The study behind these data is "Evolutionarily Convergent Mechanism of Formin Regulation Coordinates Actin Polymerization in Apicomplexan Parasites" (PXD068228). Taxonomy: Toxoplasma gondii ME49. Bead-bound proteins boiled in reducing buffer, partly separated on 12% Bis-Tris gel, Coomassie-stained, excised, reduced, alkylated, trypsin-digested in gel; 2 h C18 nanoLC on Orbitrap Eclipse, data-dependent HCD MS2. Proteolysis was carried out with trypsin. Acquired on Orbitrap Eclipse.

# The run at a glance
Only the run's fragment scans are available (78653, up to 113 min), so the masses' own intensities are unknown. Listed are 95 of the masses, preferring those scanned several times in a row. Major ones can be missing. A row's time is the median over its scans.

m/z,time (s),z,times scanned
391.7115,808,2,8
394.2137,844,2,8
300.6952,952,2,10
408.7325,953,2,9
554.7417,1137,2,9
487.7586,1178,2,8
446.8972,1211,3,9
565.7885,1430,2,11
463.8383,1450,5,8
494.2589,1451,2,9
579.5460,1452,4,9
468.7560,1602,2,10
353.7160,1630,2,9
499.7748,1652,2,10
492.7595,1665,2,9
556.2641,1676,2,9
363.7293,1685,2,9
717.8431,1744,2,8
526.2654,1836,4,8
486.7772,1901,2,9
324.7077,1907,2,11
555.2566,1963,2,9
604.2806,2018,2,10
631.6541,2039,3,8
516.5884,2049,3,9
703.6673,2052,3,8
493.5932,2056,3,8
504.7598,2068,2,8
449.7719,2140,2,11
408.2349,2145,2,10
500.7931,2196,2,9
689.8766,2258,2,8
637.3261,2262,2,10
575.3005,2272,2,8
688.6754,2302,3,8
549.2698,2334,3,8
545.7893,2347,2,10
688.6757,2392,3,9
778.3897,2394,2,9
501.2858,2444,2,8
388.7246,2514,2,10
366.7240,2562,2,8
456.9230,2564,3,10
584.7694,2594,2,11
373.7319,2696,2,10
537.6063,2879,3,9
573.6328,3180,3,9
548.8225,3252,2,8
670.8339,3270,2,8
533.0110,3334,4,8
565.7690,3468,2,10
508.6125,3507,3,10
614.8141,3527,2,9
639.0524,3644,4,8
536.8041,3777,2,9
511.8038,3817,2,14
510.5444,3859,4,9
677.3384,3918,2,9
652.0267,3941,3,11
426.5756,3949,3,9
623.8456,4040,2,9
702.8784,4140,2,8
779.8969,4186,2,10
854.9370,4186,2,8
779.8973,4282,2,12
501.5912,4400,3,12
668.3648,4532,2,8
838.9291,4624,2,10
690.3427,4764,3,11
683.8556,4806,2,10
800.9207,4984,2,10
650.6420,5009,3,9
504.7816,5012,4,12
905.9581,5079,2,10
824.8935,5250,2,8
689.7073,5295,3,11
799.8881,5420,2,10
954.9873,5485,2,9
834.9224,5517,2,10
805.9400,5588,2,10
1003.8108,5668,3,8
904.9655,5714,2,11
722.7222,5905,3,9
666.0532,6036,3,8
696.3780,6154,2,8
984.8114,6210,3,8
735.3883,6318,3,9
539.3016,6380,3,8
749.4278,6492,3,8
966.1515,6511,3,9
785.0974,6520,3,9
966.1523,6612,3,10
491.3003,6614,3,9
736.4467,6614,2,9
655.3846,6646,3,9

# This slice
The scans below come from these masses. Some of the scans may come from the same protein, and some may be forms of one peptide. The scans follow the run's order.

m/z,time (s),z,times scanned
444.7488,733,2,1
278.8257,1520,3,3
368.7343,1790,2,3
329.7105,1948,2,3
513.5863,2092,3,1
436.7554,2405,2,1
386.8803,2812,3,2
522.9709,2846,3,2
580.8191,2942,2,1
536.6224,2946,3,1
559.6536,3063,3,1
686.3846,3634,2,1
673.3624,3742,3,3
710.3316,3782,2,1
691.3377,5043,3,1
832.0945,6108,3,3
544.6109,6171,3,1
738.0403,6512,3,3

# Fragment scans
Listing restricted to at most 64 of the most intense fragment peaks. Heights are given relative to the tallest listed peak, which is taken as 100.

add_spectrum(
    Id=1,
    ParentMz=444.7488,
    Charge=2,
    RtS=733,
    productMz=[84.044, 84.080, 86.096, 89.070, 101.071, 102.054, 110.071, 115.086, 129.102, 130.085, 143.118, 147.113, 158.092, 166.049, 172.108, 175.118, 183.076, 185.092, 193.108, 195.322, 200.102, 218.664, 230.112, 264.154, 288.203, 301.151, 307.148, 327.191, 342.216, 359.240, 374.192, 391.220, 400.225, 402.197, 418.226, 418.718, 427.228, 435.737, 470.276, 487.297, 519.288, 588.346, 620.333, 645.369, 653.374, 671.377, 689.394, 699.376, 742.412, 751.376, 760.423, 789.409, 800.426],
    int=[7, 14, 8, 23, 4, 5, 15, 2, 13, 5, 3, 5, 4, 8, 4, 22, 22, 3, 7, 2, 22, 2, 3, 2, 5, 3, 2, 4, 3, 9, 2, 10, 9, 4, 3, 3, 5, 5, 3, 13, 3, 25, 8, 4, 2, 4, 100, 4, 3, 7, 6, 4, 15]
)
Best match: AQTTALQR - 0.95
Protein: Collagen triple helix protein (TGME49_205562, S8F5J9)
Ion assignments:
84.04  imm Q-NH3
86.10  imm L/I
101.07  imm Q
158.09  y1-NH3
172.11  a2
175.12  y1
183.08  b2-NH3
200.10  b2
230.11  internal-QT
301.15  b3
400.23  y7-H2O^2+
402.20  b4
487.30  y4
588.35  y5
671.38  y6-H2O
689.39  y6
800.43  y7-NH3

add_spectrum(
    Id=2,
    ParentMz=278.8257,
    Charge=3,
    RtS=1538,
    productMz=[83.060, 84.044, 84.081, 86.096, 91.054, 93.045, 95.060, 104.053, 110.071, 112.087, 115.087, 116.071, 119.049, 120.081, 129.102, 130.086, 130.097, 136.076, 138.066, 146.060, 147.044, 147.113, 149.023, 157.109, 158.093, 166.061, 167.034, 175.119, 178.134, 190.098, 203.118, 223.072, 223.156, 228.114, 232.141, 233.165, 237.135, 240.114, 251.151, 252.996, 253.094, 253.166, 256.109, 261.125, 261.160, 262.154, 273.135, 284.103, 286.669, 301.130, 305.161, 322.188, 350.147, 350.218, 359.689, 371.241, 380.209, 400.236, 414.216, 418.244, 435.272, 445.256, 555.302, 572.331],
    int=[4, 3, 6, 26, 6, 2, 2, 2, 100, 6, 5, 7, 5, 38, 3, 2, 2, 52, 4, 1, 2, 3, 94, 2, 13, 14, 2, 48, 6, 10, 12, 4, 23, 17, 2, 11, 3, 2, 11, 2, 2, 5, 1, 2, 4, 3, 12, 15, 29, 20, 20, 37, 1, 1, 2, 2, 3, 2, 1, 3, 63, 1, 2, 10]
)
Best match: RGEAVFR - 0.30
Protein: protein-tyrosine-phosphatase (TGME49_221500, S8GTU4), if the peptide is right
Ion assignments:
84.04  imm E-H2O
112.09  imm R-NH3
120.08  imm F
157.11  y1-H2O
158.09  y1-NH3
175.12  y1
305.16  y2-NH3
322.19  y2
414.22  b4

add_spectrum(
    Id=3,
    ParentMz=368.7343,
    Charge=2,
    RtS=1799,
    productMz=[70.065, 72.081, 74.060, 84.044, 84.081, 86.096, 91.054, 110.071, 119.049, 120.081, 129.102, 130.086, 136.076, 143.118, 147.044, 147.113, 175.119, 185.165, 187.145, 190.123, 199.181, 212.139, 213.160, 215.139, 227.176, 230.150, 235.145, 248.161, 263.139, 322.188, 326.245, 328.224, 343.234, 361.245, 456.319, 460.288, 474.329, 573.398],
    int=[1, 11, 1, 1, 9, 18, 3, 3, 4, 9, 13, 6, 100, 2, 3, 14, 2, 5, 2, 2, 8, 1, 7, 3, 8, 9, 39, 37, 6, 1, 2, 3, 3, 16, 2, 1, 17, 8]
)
Best match: not identified

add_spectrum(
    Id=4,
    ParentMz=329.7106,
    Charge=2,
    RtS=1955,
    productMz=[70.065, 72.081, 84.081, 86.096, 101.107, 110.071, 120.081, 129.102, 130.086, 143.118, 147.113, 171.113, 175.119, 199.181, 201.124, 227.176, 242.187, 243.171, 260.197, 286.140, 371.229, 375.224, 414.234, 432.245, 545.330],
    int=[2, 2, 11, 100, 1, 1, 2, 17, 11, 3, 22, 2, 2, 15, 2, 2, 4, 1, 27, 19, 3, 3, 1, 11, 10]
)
Best match: no peptide assigned

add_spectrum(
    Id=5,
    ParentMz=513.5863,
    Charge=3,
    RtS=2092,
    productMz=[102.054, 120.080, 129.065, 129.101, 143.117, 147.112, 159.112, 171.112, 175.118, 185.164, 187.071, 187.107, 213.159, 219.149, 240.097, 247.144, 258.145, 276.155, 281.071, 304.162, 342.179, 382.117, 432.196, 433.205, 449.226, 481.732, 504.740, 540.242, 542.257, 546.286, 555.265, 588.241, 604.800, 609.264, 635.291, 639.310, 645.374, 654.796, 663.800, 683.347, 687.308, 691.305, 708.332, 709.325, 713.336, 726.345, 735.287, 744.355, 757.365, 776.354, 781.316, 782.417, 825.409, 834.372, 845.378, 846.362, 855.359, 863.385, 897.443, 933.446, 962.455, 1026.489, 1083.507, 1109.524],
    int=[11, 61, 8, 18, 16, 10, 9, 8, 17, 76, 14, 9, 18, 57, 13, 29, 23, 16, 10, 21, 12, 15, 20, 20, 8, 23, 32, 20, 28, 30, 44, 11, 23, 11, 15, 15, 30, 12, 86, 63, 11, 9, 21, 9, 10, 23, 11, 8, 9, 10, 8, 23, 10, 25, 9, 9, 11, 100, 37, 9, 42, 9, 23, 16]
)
Best match: LVGGEGEDVHIEER - 0.99
Protein: DEAD/DEAH box helicase domain-containing protein (TGME49_263820, S8F210)
Ion assignments:
102.05  imm E
175.12  y1
185.16  a2
213.16  b2
304.16  y2
342.18  y5^2+
433.21  y3
449.23  y7^2+
504.74  y8-H2O^2+
542.26  y9^2+
546.29  y4
635.29  y11^2+
654.80  y12-H2O^2+
663.80  y12^2+
683.35  y5
713.34  y13^2+
782.42  y6
897.44  y7
1026.49  y8
1083.51  y9
Probable second peptide in the scan: EQGKDVSVVFVSNDRDEK (4+, m/z 513.51): y1 147.11, y2 276.16, b7 744.36, y6 776.35, y7 863.39, y8 962.46, y9 1109.52

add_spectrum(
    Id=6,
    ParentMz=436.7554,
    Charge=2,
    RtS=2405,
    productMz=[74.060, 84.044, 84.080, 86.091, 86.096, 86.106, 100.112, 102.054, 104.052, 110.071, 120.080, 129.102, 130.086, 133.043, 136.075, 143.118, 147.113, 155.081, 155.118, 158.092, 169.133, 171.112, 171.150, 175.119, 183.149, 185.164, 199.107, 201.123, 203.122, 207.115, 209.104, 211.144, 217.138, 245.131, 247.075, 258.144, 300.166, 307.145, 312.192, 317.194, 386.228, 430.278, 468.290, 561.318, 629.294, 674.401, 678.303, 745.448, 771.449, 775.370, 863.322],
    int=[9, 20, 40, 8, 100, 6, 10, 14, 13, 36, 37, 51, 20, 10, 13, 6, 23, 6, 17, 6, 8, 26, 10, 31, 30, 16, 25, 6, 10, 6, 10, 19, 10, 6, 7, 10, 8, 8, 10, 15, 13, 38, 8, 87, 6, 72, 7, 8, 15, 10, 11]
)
Best match: TPLMIAAR - 0.99
Protein: Rhoptry neck protein RON9 (RON9, S8GD61)
Ion assignments:
74.06  a1
86.10  imm L/I
104.05  imm M
158.09  y1-NH3
171.11  a2
175.12  y1
183.15  internal-PL-CO
199.11  b2
211.14  internal-PL
217.14  internal-LM-CO
245.13  internal-LM
300.17  y3-NH3
312.19  b3
317.19  y3
386.23  y7^2+
430.28  y4
561.32  y5
674.40  y6
771.45  y7

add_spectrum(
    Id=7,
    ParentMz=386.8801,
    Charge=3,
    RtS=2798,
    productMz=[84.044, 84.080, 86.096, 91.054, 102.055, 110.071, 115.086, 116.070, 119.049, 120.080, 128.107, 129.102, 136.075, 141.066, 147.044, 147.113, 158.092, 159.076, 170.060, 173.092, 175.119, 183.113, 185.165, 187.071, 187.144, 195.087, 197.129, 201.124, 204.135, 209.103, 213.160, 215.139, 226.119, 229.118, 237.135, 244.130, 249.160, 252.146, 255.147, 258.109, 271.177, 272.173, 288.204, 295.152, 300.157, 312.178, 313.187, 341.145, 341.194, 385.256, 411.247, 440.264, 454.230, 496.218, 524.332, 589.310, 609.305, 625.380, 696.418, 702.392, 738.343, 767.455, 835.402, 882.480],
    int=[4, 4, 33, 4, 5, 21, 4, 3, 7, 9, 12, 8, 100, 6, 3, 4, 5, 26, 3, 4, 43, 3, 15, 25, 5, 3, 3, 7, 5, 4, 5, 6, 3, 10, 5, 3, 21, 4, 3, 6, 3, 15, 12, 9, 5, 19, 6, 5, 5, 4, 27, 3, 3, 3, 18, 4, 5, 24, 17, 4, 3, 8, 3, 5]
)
Best match: YLDAATLVHR - 0.99
Protein: Uncharacterized protein (TGME49_320760, A0A125YND7)
Ion assignments:
86.10  imm L/I
110.07  imm H
136.08  imm Y
158.09  y1-NH3
159.08  internal-DA-CO
173.09  internal-AT
175.12  y1
185.17  internal-LV-CO
187.07  internal-DA
187.14  internal-TL-CO
197.13  internal-TL-H2O
201.12  internal-LD-CO
213.16  internal-LV
215.14  internal-TL
226.12  internal-AAT-H2O
229.12  internal-LD
237.14  internal-VH
244.13  internal-AAT
249.16  a2
258.11  internal-DAA
295.15  y2-NH3
300.16  internal-LDA
312.18  y2
411.25  y3
524.33  y4
625.38  y5
696.42  y6
767.46  y7
882.48  y8

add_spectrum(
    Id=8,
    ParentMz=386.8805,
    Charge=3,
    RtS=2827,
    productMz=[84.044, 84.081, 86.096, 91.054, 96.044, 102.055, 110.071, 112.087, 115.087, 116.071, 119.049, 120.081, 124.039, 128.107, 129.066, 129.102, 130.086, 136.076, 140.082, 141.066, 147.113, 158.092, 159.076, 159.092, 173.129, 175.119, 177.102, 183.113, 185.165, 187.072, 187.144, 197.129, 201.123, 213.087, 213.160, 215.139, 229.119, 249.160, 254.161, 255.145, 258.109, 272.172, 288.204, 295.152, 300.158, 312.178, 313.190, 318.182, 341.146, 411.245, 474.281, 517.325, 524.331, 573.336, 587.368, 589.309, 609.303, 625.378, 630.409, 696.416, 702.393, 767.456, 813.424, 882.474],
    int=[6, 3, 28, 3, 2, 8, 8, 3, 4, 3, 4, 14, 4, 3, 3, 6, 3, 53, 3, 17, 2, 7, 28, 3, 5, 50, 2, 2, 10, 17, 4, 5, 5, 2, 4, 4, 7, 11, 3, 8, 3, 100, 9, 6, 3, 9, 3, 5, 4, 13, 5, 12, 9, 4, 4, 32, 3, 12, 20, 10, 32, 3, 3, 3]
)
The same precursor as scan 7 and at about the same time. Recurring here: scan 7's y1, y2, y3, y4, y5, y6, y7 and y8.
Best match: YLDAATLVHR - 0.99
Protein: Uncharacterized protein (TGME49_320760, A0A125YND7)
Ion assignments:
86.10  imm L/I
110.07  imm H
112.09  imm R-NH3
136.08  imm Y
158.09  y1-NH3
175.12  y1
249.16  a2
258.11  internal-DAA
295.15  y2-NH3
300.16  internal-LDA
312.18  y2
313.19  y5^2+
411.25  y3
524.33  y4
625.38  y5
696.42  y6
767.46  y7
882.47  y8

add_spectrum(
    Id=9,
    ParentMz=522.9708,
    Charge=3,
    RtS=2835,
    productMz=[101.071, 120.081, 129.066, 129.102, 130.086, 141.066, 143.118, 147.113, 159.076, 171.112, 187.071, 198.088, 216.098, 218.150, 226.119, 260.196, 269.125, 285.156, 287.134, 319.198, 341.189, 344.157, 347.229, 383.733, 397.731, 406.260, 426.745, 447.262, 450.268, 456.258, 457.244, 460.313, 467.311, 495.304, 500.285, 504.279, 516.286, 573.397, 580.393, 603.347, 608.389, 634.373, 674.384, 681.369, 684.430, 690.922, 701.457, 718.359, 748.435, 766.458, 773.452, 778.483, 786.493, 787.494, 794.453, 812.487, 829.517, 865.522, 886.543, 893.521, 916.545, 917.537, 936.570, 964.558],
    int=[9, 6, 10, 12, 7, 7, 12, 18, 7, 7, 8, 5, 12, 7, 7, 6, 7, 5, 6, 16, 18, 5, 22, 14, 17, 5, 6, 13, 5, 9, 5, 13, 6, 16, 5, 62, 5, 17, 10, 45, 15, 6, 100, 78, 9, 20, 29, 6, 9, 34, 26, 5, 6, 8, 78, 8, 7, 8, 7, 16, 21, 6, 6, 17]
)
Best match: ADLRPQIVAVGQTAK - 0.99
Protein: Uncharacterized protein (TGME49_320760, A0A125YND7)
Ion assignments:
101.07  imm Q
129.10  y1-H2O
130.09  y1-NH3
143.12  internal-VA-CO
147.11  y1
159.08  a2
171.11  internal-VA
187.07  b2
218.15  y2
226.12  internal-PQ
269.13  internal-GQT-H2O
285.16  internal-VGQ
287.13  internal-GQT
319.20  y3
341.19  b6^2+
397.73  b7^2+
456.26  b4
495.30  internal-LRPQ
504.28  y5
603.35  y6
634.37  y12^2+
674.38  y7
681.37  b6
690.92  y13^2+
748.44  y14^2+
766.46  a7
773.45  y8
794.45  b7
865.52  a8
886.54  y9
893.52  b8
936.57  a9
964.56  b9
Probable second peptide in the scan: GASQQLLSLK (2+, m/z 522.81): b2 129.07, b3 216.10, y2 260.20, b4 344.16, y3 347.23, y4 460.31, y5 573.40, y6 701.46, y7 829.52, y8 916.55

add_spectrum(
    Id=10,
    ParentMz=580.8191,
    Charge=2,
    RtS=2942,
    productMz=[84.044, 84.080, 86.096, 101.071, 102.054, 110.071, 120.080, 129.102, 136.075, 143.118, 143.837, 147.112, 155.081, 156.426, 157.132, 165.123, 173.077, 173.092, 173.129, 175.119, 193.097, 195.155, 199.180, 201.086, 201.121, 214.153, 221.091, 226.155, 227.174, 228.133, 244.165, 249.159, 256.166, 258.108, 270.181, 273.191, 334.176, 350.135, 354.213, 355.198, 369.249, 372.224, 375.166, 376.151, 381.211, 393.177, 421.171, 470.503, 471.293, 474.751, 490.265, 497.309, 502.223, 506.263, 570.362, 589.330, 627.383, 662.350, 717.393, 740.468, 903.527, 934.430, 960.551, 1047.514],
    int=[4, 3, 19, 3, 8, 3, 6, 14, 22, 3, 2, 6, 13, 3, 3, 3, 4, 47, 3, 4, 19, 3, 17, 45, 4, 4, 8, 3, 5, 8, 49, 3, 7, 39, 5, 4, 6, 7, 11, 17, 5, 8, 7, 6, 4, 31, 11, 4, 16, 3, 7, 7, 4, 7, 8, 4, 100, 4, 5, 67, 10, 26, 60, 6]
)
Best match: AEGYLGVVQPK - 0.99
Protein: Uncharacterized protein (TGME49_320760, A0A125YND7)
Ion assignments:
84.04  imm E-H2O
84.08  imm K-NH3
86.10  imm L/I
101.07  imm Q
102.05  imm E
129.10  y1-H2O
136.08  imm Y
147.11  y1
173.09  a2
193.10  internal-GY-CO
201.09  b2
221.09  internal-GY
226.16  y2-H2O
228.13  internal-VQ
244.17  y2
256.17  internal-GVV
258.11  b3
270.18  internal-LGV
334.18  internal-GYL
350.14  internal-EGY
354.21  y3-H2O
355.20  y3-NH3
369.25  internal-LGVV
372.22  y3
393.18  a4
421.17  b4
471.29  y4
570.36  y5
627.38  y6
740.47  y7
903.53  y8
960.55  y9

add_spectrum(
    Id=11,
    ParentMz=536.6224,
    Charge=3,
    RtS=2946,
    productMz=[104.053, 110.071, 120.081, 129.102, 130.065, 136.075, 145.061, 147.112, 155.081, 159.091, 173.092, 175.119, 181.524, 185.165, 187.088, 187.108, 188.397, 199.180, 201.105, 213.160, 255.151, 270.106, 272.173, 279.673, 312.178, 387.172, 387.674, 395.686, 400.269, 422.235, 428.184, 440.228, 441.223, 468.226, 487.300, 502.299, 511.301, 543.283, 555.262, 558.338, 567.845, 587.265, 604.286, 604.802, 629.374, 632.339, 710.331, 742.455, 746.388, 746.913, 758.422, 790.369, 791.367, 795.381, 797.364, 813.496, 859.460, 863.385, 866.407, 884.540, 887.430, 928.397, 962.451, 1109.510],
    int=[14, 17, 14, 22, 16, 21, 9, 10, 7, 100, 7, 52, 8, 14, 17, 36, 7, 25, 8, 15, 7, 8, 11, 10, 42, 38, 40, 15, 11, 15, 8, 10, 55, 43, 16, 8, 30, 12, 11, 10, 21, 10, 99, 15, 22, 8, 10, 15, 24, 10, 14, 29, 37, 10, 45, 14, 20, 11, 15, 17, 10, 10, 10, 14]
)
Best match: DGDSVIHAAIAASKPR - 0.99
Protein: Rhoptry neck protein RON9 (RON9, S8GD61)
Ion assignments:
110.07  imm H
145.06  a2
175.12  y1
272.17  y2
279.67  y5^2+
400.27  y3
487.30  y4
502.30  y10-H2O^2+
511.30  y10^2+
558.34  y5
567.85  y11^2+
587.27  b6
604.80  b13^2+
629.37  y6
742.46  y7
746.91  y15^2+
813.50  y8
866.41  b9
884.54  y9

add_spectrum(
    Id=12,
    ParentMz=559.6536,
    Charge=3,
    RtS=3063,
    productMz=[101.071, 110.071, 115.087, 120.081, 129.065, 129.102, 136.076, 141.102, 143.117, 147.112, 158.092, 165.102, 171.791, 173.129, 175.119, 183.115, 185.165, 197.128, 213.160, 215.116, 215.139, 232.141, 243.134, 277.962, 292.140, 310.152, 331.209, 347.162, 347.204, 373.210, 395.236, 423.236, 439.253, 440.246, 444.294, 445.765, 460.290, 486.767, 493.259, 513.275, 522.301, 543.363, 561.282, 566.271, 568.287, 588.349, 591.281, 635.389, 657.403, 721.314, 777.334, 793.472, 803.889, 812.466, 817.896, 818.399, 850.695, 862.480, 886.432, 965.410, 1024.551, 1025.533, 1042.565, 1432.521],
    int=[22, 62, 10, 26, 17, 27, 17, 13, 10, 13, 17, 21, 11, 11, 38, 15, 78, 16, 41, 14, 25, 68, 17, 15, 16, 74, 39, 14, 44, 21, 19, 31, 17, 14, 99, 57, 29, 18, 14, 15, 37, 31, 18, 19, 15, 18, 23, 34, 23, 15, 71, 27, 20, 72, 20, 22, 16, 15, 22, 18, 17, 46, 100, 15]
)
Best match: IVATHIPSNSNVLVGR - 0.99
Protein: Oxidation resistance protein 1 (TGME49_262390, S8F1M2)
Ion assignments:
110.07  imm H
158.09  y1-NH3
175.12  y1
185.17  a2
213.16  b2
215.12  y2-NH3
232.14  y2
292.14  internal-ATH-H2O
310.15  internal-ATH
331.21  y3
423.24  internal-ATHI
444.29  y4
513.28  y10-NH3^2+
522.30  b5
543.36  y5
635.39  b6
657.40  y6
1024.55  y10-H2O
1025.53  y10-NH3
1042.57  y10

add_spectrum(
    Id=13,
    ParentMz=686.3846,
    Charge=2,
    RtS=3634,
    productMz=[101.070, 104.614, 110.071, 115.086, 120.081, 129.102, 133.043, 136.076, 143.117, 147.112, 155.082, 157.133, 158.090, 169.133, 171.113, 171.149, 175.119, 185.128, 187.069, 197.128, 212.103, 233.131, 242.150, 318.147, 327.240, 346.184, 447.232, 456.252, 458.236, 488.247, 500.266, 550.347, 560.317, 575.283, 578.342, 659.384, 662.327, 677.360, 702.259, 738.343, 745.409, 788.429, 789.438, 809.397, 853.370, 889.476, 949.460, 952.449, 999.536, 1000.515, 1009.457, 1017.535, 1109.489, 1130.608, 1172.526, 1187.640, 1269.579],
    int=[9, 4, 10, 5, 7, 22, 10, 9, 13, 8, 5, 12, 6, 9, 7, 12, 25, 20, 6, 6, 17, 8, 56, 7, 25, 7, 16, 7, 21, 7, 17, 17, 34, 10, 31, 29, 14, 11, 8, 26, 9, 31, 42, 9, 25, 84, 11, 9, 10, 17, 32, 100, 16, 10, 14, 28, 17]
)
Best match: LAGIQTEVLTGNR - 0.99
Protein: DEAD/DEAH box helicase domain-containing protein (TGME49_263820, S8F210)
Ion assignments:
101.07  imm Q
143.12  internal-GI-CO
157.13  a2
158.09  y1-NH3
171.11  internal-GI
175.12  y1
185.13  b2
242.15  b3
346.18  y3
447.23  y4
500.27  y9-H2O^2+
560.32  y5
659.38  y6
788.43  y7
889.48  y8
1000.52  y9-NH3
1017.54  y9
1130.61  y10
1187.64  y11
Probable second peptide in the scan: NRPPIPNPYGVDYSPTDR (3+, m/z 686.67): y4 488.25, y5 575.28, b5 578.34, y6 738.34, b7 789.44, y7 853.37, y9 1009.46, y10 1172.53, y11 1269.58

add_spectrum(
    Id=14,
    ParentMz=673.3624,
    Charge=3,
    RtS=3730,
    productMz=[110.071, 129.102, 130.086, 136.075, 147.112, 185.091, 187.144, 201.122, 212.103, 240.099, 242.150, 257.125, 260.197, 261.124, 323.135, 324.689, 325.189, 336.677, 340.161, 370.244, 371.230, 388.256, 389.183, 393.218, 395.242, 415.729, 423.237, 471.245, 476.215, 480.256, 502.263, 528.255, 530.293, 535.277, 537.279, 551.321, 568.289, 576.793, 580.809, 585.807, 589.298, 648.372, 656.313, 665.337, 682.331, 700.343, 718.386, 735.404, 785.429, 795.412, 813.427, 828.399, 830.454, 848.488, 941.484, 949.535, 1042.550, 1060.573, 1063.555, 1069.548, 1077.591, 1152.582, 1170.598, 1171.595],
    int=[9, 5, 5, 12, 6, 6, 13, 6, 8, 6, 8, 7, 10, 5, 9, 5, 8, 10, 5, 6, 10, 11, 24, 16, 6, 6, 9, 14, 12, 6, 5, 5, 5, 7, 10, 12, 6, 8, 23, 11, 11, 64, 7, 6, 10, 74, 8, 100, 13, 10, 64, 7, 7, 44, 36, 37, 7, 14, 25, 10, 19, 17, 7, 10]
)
Best match: LTAHGGYIQQTISPYQLK - 0.99
Protein: Uncharacterized protein (TGME49_227910, A0A125YW21)
Ion assignments:
110.07  imm H
129.10  y1-H2O
130.09  y1-NH3
136.08  imm Y
147.11  y1
185.09  internal-SP
187.14  a2
201.12  internal-IS
242.15  internal-IQ
257.13  internal-QQ
260.20  y2
261.12  internal-PY
324.69  y5^2+
370.24  y3-H2O
371.23  y3-NH3
388.26  y3
389.18  internal-PYQ
395.24  a4
423.24  b4
471.25  b9^2+
476.22  internal-SPYQ
480.26  b5
502.26  internal-PYQL
530.29  y9-H2O^2+
535.28  b10^2+
537.28  b6
551.32  y4
576.79  b11-H2O^2+
648.37  y5
682.33  b7-H2O
700.34  b7
718.39  y6-NH3
735.40  y6
785.43  a8
795.41  b8-H2O
813.43  b8
848.49  y7
941.48  b9
949.54  y8
1060.57  y9-NH3
1069.55  b10
1077.59  y9
1152.58  b11-H2O
1170.60  b11

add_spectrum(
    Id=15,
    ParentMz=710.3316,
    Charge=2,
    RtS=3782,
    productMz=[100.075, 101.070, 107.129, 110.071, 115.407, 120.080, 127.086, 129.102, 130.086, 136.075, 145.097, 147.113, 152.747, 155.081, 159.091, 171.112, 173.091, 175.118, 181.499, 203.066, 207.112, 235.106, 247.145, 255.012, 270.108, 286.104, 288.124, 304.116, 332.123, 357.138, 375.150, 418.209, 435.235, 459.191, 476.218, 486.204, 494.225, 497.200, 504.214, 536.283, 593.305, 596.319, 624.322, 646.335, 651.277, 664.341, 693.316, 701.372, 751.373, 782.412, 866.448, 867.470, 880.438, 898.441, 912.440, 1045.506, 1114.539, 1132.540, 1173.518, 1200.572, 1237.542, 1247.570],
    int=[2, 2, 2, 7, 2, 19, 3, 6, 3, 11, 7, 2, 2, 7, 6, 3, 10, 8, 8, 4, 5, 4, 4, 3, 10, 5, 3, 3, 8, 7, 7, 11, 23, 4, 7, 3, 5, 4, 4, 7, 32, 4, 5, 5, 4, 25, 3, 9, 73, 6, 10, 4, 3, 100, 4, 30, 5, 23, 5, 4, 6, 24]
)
Best match: ATDSFFSAGTPYR - 0.99
Protein: Uncharacterized protein (TGME49_320760, A0A125YND7)
Ion assignments:
120.08  imm F
136.08  imm Y
145.10  a2
155.08  b2-H2O
173.09  b2
175.12  y1
203.07  internal-DS
207.11  internal-SF-CO
235.11  internal-SF
270.11  b3-H2O
286.10  internal-TDS-H2O
304.12  internal-TDS
357.14  b4-H2O
375.15  b4
418.21  y3-NH3
435.24  y3
497.20  internal-DSFF
504.21  b5-H2O
536.28  y4
593.31  y5
646.34  y6-H2O
651.28  b6-H2O
664.34  y6
751.37  y7
880.44  y8-H2O
898.44  y8
1045.51  y9
1114.54  y10-H2O
1132.54  y10
1247.57  y11

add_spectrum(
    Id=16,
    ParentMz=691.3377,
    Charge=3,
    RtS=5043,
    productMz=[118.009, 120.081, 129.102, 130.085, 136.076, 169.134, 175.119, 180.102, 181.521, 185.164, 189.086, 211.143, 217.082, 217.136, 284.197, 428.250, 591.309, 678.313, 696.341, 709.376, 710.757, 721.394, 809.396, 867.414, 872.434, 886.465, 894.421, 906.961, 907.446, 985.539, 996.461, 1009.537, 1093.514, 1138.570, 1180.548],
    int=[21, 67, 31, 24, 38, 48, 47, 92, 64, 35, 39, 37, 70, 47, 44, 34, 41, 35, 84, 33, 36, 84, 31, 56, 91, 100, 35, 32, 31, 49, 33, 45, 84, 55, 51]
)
Best match: KM(ox)LGSYPVSPEFEMVWR - 0.90
Protein: Uncharacterized protein (TGME49_227910, A0A125YW21)
Ion assignments:
120.08  imm F
136.08  imm Y
175.12  y1
591.31  y4
696.34  b6
867.41  y6
996.46  y7
1093.51  y8
1180.55  y9

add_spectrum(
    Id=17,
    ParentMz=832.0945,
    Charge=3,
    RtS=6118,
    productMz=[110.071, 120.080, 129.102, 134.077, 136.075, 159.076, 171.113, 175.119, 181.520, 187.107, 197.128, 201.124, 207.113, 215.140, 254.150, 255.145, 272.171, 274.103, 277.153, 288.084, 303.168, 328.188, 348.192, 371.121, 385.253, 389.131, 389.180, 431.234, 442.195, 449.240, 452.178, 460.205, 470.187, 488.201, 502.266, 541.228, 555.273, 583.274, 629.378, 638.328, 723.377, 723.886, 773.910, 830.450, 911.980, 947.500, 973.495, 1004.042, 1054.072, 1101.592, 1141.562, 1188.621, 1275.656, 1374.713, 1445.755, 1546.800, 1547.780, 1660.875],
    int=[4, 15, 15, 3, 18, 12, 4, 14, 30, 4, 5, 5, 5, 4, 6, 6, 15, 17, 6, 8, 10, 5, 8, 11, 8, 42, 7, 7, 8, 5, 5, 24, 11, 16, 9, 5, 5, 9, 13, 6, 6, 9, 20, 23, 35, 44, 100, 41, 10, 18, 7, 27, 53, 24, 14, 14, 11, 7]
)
Best match: TGDDVLAYLTAVSSKPSC(cam)PFIPR - 0.99
Protein: Rhoptry neck protein RON9 (RON9, S8GD61)
Ion assignments:
120.08  imm F
136.08  imm Y
159.08  b2
171.11  internal-AV
175.12  y1
187.11  internal-VS
197.13  internal-LT-H2O
215.14  internal-LT
255.15  y2-NH3
272.17  y2
274.10  b3
277.15  internal-YL
288.08  internal-GDD
303.17  internal-SSK
328.19  internal-DVL
348.19  internal-LAY
371.12  b4-H2O
385.25  y3
389.13  b4
449.24  internal-AYLT
460.21  a5
470.19  b5-H2O
488.20  b5
583.27  b6-H2O
629.38  y5
638.33  y11^2+
723.38  y13^2+
773.91  y14^2+
830.45  y15^2+
911.98  y16^2+
947.50  y17^2+
973.50  y8
1004.04  y18^2+
1101.59  y9
1188.62  y10
1275.66  y11
1374.71  y12
1445.76  y13
1546.80  y14

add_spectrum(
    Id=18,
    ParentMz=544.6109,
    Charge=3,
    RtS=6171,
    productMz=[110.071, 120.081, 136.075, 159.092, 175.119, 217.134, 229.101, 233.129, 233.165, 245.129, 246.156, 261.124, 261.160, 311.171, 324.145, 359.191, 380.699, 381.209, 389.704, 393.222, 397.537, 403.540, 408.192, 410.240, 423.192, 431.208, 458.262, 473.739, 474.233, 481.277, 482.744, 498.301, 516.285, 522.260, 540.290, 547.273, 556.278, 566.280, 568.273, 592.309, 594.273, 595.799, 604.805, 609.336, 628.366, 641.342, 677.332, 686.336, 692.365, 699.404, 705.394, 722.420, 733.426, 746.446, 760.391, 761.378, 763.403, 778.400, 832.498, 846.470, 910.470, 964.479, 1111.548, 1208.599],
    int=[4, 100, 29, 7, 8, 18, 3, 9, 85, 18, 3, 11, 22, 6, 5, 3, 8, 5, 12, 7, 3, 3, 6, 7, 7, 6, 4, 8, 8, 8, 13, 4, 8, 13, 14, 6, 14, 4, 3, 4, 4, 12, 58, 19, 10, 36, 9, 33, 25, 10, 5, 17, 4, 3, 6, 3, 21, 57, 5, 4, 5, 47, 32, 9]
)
Best match: FIYPFWHTFFAR - 0.99
Protein: Uncharacterized protein (TGME49_227910, A0A125YW21)
Ion assignments:
110.07  imm H
120.08  imm F
136.08  imm Y
159.09  imm W
175.12  y1
217.13  internal-PF-CO
233.13  internal-YP-CO
233.17  a2
245.13  internal-PF
246.16  y2
261.12  internal-YP
261.16  b2
324.15  internal-WH
380.70  y6-H2O^2+
389.70  y6^2+
393.22  y3
403.54  y9^3+
408.19  internal-YPF
431.21  internal-PFW
473.74  y7-H2O^2+
474.23  y7-NH3^2+
482.74  y7^2+
540.29  y4
547.27  y8-H2O^2+
556.28  y8^2+
594.27  internal-YPFW
595.80  y9-H2O^2+
604.81  y9^2+
641.34  y5
677.33  y10-H2O^2+
686.34  y10^2+
760.39  y6-H2O
761.38  y6-NH3
778.40  y6
964.48  y7
1111.55  y8
1208.60  y9
Probable second peptide in the scan: NPVVAQLFAGIVM(ox)EK (3+, m/z 544.63): b3 311.17, b4 410.24, y3 423.19, b5 481.28, y4 522.26, b6 609.34, y6 692.37, b7 722.42, y7 763.40, y8 910.47

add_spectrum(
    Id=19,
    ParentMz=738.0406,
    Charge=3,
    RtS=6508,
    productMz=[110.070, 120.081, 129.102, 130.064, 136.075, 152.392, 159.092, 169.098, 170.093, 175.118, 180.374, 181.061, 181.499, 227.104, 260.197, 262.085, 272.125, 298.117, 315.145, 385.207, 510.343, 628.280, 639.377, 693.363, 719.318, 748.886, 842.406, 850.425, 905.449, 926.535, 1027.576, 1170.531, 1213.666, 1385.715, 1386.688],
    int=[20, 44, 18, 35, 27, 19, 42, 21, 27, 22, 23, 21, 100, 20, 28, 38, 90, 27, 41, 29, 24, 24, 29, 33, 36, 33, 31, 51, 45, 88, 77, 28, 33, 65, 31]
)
Best match: GDVLQWQGDWTSTVEHILK - 0.99
Protein: LYAR-type C2HC zinc finger protein (TGME49_223668, S8F097)
Ion assignments:
110.07  imm H
129.10  y1-H2O
159.09  imm W
260.20  y2
272.13  b3
315.15  internal-QW
385.21  b4
510.34  y4
639.38  y5
693.36  y12^2+
748.89  y13-NH3^2+
850.43  y14^2+
905.45  y15-H2O^2+
926.54  y8
1027.58  y9
1213.67  y10
1385.72  y12

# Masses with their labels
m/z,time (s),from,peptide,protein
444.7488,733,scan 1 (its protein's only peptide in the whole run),AQTTALQR,Collagen triple helix protein (S8F5J9) (rests on one peptide)
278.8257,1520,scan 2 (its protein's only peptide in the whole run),RGEAVFR (only a guess),"protein-tyrosine-phosphatase (S8GTU4), if the peptide is right (rests on one peptide)"
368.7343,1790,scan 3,unknown,-
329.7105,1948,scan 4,unknown,-
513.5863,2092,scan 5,LVGGEGEDVHIEER,DEAD/DEAH box helicase domain-containing protein (S8F210)
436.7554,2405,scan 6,TPLMIAAR,RON9
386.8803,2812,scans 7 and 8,YLDAATLVHR,Uncharacterized protein (A0A125YND7)
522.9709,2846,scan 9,ADLRPQIVAVGQTAK,Uncharacterized protein (A0A125YND7)
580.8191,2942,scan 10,AEGYLGVVQPK,Uncharacterized protein (A0A125YND7)
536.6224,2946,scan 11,DGDSVIHAAIAASKPR,RON9
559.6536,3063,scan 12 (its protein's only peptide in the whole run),IVATHIPSNSNVLVGR,Oxidation resistance protein 1 (S8F1M2) (rests on one peptide)
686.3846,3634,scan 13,LAGIQTEVLTGNR,DEAD/DEAH box helicase domain-containing protein (S8F210)
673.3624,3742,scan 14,LTAHGGYIQQTISPYQLK,Uncharacterized protein (A0A125YW21)
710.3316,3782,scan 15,ATDSFFSAGTPYR,Uncharacterized protein (A0A125YND7)
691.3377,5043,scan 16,KM(ox)LGSYPVSPEFEMVWR,Uncharacterized protein (A0A125YW21)
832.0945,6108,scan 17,TGDDVLAYLTAVSSKPSC(cam)PFIPR,RON9
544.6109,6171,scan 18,FIYPFWHTFFAR,Uncharacterized protein (A0A125YW21)
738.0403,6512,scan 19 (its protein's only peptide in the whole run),GDVLQWQGDWTSTVEHILK,LYAR-type C2HC zinc finger protein (S8F097) (rests on one peptide)

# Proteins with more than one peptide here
- Scans 5 and 13: 2 peptides of DEAD/DEAH box helicase domain-containing protein (TGME49_263820, S8F210). These scans cover residues 129-142 and 938-950 of its 1053 residues.
- Scans 6, 11 and 17: 3 peptides of Rhoptry neck protein RON9 (RON9, S8GD61). These scans cover residues 1105-1120, 1186-1193 and 1380-1402 of its 1493 residues.
- Scans 7, 8, 9, 10 and 15: 4 peptides of Uncharacterized protein (TGME49_320760, A0A125YND7). These scans cover residues 50-62, 80-94, 176-185 and 204-214 of its 357 residues.
- Scans 14, 16 and 18: 3 peptides of Uncharacterized protein (TGME49_227910, A0A125YW21). These scans cover residues 34-50 and 53-82 of its 122 residues.